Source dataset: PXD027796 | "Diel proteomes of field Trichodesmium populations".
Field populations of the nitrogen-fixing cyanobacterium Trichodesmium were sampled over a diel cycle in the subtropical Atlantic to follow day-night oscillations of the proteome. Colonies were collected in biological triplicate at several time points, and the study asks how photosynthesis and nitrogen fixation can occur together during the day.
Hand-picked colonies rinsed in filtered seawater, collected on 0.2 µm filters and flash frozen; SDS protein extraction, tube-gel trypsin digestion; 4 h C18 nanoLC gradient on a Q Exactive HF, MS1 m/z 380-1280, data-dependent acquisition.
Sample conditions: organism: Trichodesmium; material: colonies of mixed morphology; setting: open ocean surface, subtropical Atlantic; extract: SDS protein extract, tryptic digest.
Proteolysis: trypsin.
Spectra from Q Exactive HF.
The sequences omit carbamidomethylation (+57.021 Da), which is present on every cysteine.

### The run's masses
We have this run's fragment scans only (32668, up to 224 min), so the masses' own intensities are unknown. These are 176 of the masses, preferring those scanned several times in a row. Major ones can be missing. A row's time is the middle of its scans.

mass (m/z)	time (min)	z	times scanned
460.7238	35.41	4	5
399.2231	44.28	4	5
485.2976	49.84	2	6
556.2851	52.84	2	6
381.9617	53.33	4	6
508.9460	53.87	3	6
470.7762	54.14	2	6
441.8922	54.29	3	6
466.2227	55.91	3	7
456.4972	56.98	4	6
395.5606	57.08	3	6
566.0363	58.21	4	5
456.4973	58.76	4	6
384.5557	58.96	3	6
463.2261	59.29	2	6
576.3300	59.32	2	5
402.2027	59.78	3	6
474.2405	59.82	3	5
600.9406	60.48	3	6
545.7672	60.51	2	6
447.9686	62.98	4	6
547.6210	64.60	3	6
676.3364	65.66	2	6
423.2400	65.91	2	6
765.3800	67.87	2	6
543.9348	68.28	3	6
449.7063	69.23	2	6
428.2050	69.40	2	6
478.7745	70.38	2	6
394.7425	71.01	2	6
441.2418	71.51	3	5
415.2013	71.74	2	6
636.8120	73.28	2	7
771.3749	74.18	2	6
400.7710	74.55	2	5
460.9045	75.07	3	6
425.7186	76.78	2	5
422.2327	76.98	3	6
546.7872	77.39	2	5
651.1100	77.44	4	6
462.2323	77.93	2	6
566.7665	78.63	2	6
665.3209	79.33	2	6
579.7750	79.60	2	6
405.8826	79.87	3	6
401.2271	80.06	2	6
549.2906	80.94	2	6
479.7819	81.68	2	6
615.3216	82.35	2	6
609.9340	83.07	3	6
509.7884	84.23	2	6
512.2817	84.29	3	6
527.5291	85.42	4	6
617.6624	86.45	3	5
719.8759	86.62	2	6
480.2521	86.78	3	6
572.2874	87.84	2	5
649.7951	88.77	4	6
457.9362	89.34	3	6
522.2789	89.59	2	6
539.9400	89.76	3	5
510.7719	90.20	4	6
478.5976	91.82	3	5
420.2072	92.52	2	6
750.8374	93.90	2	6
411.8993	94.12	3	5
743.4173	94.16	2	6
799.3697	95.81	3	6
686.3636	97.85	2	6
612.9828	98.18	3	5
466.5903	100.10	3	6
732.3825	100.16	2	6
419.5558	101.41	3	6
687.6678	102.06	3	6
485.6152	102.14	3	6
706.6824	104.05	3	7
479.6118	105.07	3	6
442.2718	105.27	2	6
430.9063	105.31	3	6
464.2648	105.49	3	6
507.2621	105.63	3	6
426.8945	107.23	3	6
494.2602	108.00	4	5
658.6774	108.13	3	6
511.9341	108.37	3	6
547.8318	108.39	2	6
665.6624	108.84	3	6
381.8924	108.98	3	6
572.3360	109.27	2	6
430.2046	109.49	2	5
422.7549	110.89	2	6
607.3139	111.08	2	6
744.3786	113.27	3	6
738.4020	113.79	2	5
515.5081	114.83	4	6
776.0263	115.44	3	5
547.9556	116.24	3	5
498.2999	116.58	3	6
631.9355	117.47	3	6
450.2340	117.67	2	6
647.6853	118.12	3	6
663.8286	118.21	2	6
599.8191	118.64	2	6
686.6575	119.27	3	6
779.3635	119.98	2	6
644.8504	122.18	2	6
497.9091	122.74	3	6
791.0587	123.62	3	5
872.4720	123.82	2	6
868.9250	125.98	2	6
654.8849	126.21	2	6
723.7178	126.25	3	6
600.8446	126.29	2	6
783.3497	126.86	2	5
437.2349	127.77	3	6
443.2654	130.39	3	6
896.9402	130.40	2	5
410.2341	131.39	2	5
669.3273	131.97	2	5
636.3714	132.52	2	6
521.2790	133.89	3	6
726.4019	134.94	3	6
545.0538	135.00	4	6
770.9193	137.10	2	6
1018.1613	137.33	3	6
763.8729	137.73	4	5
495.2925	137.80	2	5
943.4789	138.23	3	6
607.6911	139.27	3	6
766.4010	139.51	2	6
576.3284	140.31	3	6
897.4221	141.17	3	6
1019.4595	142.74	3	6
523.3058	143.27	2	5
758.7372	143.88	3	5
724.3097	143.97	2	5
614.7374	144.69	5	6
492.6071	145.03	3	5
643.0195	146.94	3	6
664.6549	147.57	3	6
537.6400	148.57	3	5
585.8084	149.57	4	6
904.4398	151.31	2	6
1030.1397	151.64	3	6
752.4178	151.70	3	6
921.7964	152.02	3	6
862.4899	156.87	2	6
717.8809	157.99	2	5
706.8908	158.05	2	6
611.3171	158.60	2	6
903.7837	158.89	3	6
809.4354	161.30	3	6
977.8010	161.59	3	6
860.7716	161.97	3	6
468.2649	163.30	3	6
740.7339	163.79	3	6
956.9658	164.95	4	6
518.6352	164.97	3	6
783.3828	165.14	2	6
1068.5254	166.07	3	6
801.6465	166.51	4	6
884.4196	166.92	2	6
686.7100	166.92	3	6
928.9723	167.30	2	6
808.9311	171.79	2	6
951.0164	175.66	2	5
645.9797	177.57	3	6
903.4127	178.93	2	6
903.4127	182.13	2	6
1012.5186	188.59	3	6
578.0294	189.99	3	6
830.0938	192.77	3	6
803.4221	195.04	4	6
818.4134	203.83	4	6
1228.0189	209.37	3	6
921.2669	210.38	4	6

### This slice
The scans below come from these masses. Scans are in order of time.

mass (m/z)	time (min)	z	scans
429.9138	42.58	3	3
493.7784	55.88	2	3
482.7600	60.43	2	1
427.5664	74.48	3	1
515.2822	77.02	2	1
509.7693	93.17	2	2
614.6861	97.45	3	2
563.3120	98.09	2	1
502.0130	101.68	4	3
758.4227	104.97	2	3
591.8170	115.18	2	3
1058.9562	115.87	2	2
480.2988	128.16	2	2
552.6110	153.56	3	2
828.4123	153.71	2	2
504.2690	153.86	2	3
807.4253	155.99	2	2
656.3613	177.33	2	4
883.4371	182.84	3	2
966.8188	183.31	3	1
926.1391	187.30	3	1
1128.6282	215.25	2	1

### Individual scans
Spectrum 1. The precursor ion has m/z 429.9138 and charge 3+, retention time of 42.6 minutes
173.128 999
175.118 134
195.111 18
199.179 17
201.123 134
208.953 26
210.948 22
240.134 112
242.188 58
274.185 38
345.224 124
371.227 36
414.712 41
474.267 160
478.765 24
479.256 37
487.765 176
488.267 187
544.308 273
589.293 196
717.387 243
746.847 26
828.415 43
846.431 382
Rank 1: SILKEKDEAVR 99%
Ions assigned: a2 at 173.13; y1 at 175.12; b2 at 201.12; y2 at 274.19; y3 at 345.22; int LKE at 371.23; y7-H2O++ at 414.71; y4 at 474.27; y8-H2O++ at 478.77; y8-NH3++ at 479.26; y8++ at 487.77; y8++ isotope at 488.27; y9++ at 544.31; y5 at 589.29; y6 at 717.39; y7-H2O at 828.42; y7 at 846.43

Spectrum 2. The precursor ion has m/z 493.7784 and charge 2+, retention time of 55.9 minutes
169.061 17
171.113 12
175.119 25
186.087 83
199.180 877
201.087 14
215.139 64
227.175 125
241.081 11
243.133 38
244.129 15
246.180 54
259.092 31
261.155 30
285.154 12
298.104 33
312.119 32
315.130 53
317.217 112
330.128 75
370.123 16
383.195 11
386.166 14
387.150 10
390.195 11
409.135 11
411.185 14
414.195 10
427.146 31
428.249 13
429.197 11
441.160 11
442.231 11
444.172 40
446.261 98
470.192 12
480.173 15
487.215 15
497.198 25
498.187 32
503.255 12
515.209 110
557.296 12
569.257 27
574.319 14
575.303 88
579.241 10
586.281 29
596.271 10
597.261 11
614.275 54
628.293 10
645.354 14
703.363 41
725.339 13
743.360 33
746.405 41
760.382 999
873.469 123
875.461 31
Rank 1: LIGQEEAVK 99%
Ions assigned: int IG at 171.11; int GQ at 186.09; a2 at 199.18; int EA at 201.09; b2 at 227.18; int EE-H2O at 241.08; y2 at 246.18; int EE at 259.09; int EEA-H2O at 312.12; int GQE at 315.13; y3 at 317.22; int EEA at 330.13; int QEE at 387.15; y4-H2O at 428.25; int EEAV at 429.20; int GQEE at 444.17; y4 at 446.26; y5-H2O at 557.30; y5 at 575.30; y6 at 703.36; y7-NH3 at 743.36; y7 at 760.38; y8 at 873.47

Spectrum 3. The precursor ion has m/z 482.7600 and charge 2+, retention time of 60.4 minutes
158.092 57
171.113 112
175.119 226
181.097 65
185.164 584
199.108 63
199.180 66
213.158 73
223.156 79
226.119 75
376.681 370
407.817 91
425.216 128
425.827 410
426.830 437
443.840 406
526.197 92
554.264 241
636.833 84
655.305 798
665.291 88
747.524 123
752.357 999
Rank 1: VLPTEYSR 85%
Ions assigned: y1-NH3 at 158.09; int PT-CO at 171.11; y1 at 175.12; int PT-H2O at 181.10; a2 at 185.16; int PT at 199.11; b2 at 213.16; y6++ at 376.68; y3 at 425.22; y4 at 554.26; y5 at 655.31; y6 at 752.36

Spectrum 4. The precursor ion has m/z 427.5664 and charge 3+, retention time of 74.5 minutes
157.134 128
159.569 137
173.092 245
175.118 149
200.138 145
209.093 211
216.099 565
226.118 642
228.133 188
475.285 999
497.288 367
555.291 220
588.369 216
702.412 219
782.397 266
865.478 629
Rank 1: TADKYNITNLK 99%
Ions assigned: b2 at 173.09; int NI-CO at 200.14; int TN at 216.10; int NI at 228.13; y4 at 475.29; y8++ at 497.29; y5 at 588.37; y6 at 702.41; y7 at 865.48

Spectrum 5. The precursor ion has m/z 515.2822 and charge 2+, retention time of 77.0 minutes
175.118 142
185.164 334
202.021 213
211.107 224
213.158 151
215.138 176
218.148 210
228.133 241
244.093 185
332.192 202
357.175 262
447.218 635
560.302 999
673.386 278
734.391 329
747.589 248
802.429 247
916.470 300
Rank 1: INELLDNAK 99%
Ions assigned: b2-NH3 at 211.11; y2 at 218.15; b2 at 228.13; int NE at 244.09; y3 at 332.19; b3 at 357.18; y4 at 447.22; y5 at 560.30; y6 at 673.39; y7 at 802.43; y8 at 916.47

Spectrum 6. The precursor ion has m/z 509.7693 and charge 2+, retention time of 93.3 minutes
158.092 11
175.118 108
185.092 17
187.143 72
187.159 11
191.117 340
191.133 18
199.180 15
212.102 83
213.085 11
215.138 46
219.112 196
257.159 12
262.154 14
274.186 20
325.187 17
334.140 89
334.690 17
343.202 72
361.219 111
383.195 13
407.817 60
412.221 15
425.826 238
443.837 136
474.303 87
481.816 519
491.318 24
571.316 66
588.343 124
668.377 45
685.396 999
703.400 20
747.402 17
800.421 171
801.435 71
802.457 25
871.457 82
Rank 1: FANPDLSVR 95%
Ions assigned: y1-NH3 at 158.09; y1 at 175.12; a2 at 191.12; b2 at 219.11; y2-NH3 at 257.16; y2 at 274.19; y6-H2O++ at 334.69; y3 at 361.22; y4 at 474.30; y5-H2O at 571.32; y7 at 800.42; y8 at 871.46

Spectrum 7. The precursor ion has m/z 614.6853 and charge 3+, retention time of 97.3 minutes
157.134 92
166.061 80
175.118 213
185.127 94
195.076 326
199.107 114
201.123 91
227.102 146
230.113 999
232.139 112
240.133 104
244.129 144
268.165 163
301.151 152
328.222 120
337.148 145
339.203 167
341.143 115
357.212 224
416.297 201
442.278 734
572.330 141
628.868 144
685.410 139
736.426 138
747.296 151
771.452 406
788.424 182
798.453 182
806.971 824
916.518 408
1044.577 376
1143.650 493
Rank 1: TQAATLIVQKENELRK 99%
Ions assigned: b2 at 230.11; int AAT at 244.13; b3 at 301.15; int TLI at 328.22; int AATL at 357.21; y3 at 416.30; y9++ at 572.33; y10++ at 628.87; y11++ at 685.41; y13++ at 771.45; y6 at 788.42; y14-NH3++ at 798.45; y14++ at 806.97; y7 at 916.52; y8 at 1044.58; y9 at 1143.65

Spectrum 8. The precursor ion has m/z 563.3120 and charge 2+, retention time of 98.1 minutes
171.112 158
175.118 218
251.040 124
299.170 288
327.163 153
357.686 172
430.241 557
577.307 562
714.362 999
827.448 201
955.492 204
Rank 1: GIQIHFSPAR 99%
Ions assigned: b2 at 171.11; y1 at 175.12; b3 at 299.17; y6++ at 357.69; y4 at 430.24; y5 at 577.31; y6 at 714.36; y7 at 827.45

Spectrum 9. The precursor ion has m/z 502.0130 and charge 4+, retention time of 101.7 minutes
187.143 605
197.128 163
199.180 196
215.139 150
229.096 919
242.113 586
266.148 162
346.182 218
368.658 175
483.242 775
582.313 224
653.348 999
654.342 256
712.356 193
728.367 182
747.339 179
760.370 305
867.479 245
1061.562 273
Rank 1: ASTIIPDM[+15.9949]VGHTIAVHNGR 90%
Ions assigned: int TI-CO at 187.14; int TI-H2O at 197.13; int TI at 215.14; b3-H2O at 242.11; y3 at 346.18; y4 at 483.24; y5 at 582.31; y6 at 653.35; y12++ at 654.34; b14++ at 712.36; y14++ at 760.37; y8 at 867.48; y10 at 1061.56

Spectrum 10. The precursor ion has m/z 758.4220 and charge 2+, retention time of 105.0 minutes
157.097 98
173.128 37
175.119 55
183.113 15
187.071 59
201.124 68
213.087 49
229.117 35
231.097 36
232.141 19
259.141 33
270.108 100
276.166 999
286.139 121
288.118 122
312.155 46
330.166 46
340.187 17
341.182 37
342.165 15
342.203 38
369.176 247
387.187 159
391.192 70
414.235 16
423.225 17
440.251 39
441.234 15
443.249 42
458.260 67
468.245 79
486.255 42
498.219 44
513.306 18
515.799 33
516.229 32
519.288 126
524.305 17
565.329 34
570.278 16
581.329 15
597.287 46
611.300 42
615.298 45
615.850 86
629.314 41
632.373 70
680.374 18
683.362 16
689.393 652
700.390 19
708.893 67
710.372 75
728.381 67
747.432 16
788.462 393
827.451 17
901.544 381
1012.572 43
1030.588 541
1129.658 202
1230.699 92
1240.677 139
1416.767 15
Rank 1: VGETVELVGIKDTR 99%
Ions assigned: b2 at 157.10; int TV-CO at 173.13; y1 at 175.12; int TV-H2O at 183.11; int GE at 187.07; int TV at 201.12; int ET-H2O at 213.09; int VE at 229.12; int ET at 231.10; y2-NH3 at 259.14; int GET-H2O at 270.11; y2 at 276.17; b3 at 286.14; int GET at 288.12; int ETV-H2O at 312.16; int ETV at 330.17; int VEL at 342.20; b4-H2O at 369.18; b4 at 387.19; y3 at 391.19; int GIKD at 414.24; int TVEL at 443.25; a5 at 458.26; b5-H2O at 468.25; b5 at 486.26; y9++ at 515.80; y4 at 519.29; y10++ at 565.33; b6-H2O at 597.29; b6 at 615.30; y11++ at 615.85; y5 at 632.37; y12++ at 680.37; y6 at 689.39; a7 at 700.39; y13++ at 708.89; b7-H2O at 710.37; b7 at 728.38; y7 at 788.46; b8 at 827.45; y8 at 901.54; y9-H2O at 1012.57; y9 at 1030.59; y10 at 1129.66; y11 at 1230.70; b12 at 1240.68; y13 at 1416.77

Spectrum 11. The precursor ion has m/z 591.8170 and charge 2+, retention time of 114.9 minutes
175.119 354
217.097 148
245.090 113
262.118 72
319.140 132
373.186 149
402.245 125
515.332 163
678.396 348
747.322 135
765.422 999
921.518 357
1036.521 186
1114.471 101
Rank 1: FNGVSYIVQR 99%
Ions assigned: y1 at 175.12; b2-NH3 at 245.09; b2 at 262.12; b3 at 319.14; y3 at 402.25; y4 at 515.33; y5 at 678.40; y6 at 765.42; y8 at 921.52

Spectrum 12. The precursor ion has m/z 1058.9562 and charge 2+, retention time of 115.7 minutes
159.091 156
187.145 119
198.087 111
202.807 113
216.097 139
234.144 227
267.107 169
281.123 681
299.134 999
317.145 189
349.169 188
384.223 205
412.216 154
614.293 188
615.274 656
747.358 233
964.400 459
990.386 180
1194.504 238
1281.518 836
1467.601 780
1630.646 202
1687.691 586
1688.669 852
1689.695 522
Rank 1: none found

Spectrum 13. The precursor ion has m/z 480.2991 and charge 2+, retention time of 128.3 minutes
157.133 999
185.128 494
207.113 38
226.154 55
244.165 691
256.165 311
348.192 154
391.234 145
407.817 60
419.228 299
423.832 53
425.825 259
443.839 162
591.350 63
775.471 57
Rank 1: AIALAYLPK 99%
Ions assigned: a2 at 157.13; b2 at 185.13; y2-H2O at 226.15; y2 at 244.17; b3 at 256.17; int LAY at 348.19; int ALAY at 419.23; y5 at 591.35; y7 at 775.47

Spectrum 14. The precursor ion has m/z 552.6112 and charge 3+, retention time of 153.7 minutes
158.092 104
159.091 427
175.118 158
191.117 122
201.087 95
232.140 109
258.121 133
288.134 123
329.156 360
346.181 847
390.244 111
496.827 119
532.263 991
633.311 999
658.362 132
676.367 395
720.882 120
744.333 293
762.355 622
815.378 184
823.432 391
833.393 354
Rank 1: KLGFTEFAETWNGR 99%
Ions assigned: y1-NH3 at 158.09; W immonium at 159.09; y1 at 175.12; int AE at 201.09; y2 at 232.14; y4-NH3++ at 258.12; int TW at 288.13; y3-NH3 at 329.16; y3 at 346.18; y4 at 532.26; y5 at 633.31; b6-H2O at 658.36; b6 at 676.37; y6 at 762.36; y7-H2O at 815.38; b7 at 823.43; y7 at 833.39

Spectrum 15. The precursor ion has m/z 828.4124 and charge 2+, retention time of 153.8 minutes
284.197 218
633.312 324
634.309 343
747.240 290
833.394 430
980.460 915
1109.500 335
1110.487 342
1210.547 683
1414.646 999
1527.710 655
Rank 1: KLGFTEFAETWNGR 99%
Ions assigned: y5 at 633.31; y7 at 833.39; y8 at 980.46; y9 at 1109.50; y10 at 1210.55; y12 at 1414.65; y13 at 1527.71

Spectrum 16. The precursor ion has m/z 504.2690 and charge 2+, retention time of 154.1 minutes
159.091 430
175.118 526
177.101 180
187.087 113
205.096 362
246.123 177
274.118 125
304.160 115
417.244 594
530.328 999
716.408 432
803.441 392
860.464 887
Rank 1: FGSWLLER 99%
Ions assigned: W immonium at 159.09; y1 at 175.12; a2 at 177.10; b2-H2O at 187.09; b2 at 205.10; b3-H2O at 274.12; y2 at 304.16; y3 at 417.24; y4 at 530.33; y5 at 716.41; y6 at 803.44; y7 at 860.46

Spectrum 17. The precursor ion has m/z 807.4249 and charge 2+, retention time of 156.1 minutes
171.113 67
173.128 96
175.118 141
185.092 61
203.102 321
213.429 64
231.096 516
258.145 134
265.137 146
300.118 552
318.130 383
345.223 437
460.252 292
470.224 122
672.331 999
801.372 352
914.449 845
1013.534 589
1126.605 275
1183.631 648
Rank 1: TESIGLVIEPDDLGR 99%
Ions assigned: int IG at 171.11; y1 at 175.12; a2 at 203.10; b2 at 231.10; int SIG at 258.15; b3-H2O at 300.12; b3 at 318.13; y3 at 345.22; y4 at 460.25; b5-H2O at 470.22; y6 at 672.33; y7 at 801.37; y8 at 914.45; y9 at 1013.53; y10 at 1126.61; y11 at 1183.63

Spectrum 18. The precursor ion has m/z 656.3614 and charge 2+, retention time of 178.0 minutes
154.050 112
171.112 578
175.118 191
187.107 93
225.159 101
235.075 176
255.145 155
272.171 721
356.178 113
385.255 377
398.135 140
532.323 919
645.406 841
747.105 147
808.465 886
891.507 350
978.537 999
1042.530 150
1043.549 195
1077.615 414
Rank 1: GLVSM[+15.9949]YIFLPR 99%
Ions assigned: b2 at 171.11; y1 at 175.12; int VS at 187.11; int SM[+15.9949] at 235.08; y2-NH3 at 255.15; y2 at 272.17; y3 at 385.26; int SM[+15.9949]Y at 398.14; y4 at 532.32; y5 at 645.41; y6 at 808.47; y7-CH4SO at 891.51; y8-CH4SO at 978.54; y8 at 1042.53

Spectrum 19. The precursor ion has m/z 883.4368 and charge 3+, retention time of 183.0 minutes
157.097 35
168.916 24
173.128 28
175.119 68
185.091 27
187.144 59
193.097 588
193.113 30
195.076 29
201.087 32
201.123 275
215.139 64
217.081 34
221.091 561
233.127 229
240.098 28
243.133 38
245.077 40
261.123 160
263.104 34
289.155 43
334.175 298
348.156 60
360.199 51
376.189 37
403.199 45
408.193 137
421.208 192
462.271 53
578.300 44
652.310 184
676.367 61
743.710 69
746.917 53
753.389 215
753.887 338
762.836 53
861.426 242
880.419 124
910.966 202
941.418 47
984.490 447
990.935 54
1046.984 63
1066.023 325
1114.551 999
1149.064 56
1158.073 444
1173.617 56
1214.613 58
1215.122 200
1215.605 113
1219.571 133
Rank 1: GYLSPYFITDQDRLVVEFENSR 90%
Ions assigned: int SP-CO at 157.10; int LS-CO at 173.13; y1 at 175.12; int SP at 185.09; int IT-CO at 187.14; a2 at 193.10; int LS at 201.12; int IT at 215.14; int TD at 217.08; b2 at 221.09; int PY-CO at 233.13; int PY at 261.12; b3 at 334.18; int SPY at 348.16; y3 at 376.19; b4-H2O at 403.20; int PYF at 408.19; b4 at 421.21; y5 at 652.31; y7 at 880.42; y15++ at 910.97; y16++ at 984.49; y17++ at 1066.02; y18++ at 1114.55; y19-H2O++ at 1149.06; y19++ at 1158.07; y20++ at 1214.61

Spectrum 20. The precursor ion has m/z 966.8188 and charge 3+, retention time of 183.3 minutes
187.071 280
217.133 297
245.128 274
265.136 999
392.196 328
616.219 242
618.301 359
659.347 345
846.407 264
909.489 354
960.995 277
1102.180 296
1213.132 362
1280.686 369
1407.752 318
Rank 1: ADEGTPFFIGAGTNIQDGVVIHGLEQGR 90%
Ions assigned: b2 at 187.07; int PF-CO at 217.13; int PF at 245.13; int PFF at 392.20; y6 at 659.35; y8 at 909.49; y19++ at 961.00; y23++ at 1213.13

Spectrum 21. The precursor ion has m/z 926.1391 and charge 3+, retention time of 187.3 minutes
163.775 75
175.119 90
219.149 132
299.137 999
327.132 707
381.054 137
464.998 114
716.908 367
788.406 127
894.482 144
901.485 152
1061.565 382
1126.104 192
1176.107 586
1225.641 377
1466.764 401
Rank 1: no confident match

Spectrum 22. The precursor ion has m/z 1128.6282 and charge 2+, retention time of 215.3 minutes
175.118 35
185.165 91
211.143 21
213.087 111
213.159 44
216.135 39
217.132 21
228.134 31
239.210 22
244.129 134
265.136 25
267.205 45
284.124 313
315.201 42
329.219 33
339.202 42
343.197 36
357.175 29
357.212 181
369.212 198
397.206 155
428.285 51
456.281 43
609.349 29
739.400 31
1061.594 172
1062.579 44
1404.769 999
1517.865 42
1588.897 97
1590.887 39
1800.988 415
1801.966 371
Rank 1: IVSGVPDAIPFVGPFIVELMR 90%
Ions assigned: y1 at 175.12; a2 at 185.17; int IP at 211.14; int PD at 213.09; b2 at 213.16; int VSG at 244.13; int PDA at 284.12; a4 at 329.22; b4-H2O at 339.20; int VSGV at 343.20; b4 at 357.21; int PDAI at 397.21; a5 at 428.29; b5 at 456.28; b8 at 739.40; y9 at 1061.59; y12 at 1404.77; y13 at 1517.87; y14 at 1588.90; y16 at 1800.99

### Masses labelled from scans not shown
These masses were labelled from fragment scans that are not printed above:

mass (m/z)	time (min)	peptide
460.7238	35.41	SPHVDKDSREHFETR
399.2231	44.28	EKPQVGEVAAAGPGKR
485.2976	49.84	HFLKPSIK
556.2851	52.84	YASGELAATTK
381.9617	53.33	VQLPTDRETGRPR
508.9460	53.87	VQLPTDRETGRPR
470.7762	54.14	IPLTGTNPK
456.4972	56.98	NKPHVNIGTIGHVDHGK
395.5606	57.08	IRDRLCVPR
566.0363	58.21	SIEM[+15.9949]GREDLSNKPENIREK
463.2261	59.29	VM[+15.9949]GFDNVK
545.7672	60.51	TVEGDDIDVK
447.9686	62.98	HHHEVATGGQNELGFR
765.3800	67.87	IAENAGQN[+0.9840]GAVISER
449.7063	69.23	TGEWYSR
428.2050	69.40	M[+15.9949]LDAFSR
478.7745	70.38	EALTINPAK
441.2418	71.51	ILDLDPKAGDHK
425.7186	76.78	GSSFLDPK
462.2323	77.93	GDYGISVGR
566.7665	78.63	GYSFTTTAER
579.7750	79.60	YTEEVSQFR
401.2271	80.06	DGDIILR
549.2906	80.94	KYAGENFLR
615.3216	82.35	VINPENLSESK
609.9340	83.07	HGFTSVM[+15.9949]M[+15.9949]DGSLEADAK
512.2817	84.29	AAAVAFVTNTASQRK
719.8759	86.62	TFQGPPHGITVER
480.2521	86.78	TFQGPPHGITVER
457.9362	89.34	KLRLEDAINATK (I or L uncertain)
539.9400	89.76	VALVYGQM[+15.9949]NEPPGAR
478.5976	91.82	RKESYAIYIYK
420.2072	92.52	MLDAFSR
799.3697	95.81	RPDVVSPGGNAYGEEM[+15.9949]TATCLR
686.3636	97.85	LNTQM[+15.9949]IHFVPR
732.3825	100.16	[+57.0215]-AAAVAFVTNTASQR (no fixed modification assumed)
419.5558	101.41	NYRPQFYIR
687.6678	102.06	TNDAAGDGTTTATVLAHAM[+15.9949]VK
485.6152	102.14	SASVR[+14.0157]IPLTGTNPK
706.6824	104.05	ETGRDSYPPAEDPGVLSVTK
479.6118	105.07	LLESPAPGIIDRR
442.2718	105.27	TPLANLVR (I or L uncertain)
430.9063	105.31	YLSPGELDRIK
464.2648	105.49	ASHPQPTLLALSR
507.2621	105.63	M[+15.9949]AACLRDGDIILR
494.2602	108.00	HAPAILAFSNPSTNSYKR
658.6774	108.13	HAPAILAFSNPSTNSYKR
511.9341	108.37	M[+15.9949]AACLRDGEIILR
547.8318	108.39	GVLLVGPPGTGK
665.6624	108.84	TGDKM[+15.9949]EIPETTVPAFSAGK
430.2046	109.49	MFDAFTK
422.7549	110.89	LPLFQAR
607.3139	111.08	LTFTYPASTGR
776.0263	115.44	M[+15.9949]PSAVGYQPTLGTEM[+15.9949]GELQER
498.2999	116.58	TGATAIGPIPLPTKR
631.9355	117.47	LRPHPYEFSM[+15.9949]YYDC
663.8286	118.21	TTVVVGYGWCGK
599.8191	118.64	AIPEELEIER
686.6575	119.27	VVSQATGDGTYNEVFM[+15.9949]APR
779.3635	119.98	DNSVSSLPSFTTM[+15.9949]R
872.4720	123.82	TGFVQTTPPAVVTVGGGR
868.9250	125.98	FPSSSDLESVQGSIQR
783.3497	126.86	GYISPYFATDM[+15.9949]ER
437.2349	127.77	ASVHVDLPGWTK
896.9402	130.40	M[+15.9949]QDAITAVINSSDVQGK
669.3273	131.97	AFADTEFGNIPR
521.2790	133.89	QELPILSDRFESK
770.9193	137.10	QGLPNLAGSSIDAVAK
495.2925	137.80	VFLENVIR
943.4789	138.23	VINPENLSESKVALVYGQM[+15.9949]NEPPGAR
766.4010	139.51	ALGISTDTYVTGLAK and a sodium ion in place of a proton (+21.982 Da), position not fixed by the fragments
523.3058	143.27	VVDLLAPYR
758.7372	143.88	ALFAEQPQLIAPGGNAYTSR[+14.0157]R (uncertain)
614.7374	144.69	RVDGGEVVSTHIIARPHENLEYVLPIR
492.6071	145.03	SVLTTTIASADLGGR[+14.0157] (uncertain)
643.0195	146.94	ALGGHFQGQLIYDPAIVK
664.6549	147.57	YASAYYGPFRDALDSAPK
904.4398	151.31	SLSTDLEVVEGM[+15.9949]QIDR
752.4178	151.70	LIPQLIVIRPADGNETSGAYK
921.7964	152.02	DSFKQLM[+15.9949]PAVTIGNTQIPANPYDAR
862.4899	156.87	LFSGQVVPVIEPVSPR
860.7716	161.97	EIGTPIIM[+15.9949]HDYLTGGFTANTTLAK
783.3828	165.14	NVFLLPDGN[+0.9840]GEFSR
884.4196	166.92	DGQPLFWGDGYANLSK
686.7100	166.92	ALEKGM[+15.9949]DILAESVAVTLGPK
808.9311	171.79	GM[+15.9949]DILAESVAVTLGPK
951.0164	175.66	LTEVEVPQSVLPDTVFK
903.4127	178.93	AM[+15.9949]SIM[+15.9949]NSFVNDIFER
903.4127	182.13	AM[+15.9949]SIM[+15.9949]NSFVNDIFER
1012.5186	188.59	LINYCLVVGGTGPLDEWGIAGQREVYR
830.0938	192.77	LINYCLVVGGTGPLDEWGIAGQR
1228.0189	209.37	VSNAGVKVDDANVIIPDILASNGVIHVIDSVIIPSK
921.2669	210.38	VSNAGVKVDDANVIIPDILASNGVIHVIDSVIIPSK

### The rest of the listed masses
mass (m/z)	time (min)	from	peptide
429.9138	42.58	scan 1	SILKEKDEAVR
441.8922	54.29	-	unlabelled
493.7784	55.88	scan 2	LIGQEEAVK
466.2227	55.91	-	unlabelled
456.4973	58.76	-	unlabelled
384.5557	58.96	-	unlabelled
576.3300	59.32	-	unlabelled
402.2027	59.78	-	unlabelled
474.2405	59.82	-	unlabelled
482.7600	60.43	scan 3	VLPTEYSR
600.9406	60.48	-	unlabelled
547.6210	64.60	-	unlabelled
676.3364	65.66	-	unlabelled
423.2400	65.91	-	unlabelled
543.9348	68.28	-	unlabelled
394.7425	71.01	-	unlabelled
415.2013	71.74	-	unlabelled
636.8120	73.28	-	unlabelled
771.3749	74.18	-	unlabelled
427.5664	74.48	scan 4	TADKYNITNLK
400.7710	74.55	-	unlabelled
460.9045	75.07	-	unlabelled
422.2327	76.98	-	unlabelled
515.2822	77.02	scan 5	INELLDNAK
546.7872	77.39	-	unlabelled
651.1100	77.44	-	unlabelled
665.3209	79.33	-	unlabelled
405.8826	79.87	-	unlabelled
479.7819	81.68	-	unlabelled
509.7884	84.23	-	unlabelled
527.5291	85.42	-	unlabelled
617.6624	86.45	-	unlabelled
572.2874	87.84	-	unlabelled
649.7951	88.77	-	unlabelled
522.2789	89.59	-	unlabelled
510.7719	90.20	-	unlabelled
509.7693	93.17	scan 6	FANPDLSVR
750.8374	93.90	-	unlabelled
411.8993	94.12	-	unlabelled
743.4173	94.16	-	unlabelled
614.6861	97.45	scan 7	TQAATLIVQKENELRK
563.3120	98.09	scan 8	GIQIHFSPAR
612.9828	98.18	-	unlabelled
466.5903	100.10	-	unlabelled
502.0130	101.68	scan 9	ASTIIPDM[+15.9949]VGHTIAVHNGR
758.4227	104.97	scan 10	VGETVELVGIKDTR
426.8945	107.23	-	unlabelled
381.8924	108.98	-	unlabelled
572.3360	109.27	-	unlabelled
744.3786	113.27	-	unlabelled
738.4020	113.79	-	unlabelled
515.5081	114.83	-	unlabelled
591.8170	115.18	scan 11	FNGVSYIVQR
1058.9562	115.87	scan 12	unlabelled
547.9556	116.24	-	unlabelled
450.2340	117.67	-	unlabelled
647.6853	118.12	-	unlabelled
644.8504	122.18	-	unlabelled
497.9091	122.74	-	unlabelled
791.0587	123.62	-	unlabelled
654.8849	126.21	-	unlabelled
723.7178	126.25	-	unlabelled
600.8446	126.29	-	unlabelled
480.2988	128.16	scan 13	AIALAYLPK
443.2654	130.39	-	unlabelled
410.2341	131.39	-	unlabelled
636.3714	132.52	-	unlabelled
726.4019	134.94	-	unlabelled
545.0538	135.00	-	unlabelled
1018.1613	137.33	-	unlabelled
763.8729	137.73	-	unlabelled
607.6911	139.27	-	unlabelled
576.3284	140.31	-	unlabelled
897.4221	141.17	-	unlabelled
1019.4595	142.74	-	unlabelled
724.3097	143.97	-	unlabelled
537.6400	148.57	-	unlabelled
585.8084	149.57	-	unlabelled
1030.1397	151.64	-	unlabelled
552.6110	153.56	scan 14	KLGFTEFAETWNGR
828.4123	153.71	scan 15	KLGFTEFAETWNGR
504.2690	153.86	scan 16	FGSWLLER
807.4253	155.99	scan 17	TESIGLVIEPDDLGR
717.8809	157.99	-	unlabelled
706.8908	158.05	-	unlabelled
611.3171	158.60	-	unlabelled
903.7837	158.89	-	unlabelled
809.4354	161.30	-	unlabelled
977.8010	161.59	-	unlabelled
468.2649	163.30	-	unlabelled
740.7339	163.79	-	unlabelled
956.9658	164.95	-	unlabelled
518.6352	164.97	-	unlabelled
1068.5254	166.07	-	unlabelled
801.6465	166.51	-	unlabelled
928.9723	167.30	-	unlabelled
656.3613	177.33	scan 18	GLVSM[+15.9949]YIFLPR
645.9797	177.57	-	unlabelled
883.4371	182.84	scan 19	GYLSPYFITDQDRLVVEFENSR
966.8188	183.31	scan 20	ADEGTPFFIGAGTNIQDGVVIHGLEQGR
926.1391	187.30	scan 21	unlabelled
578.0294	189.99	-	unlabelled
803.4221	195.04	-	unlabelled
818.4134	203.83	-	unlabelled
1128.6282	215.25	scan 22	IVSGVPDAIPFVGPFIVELMR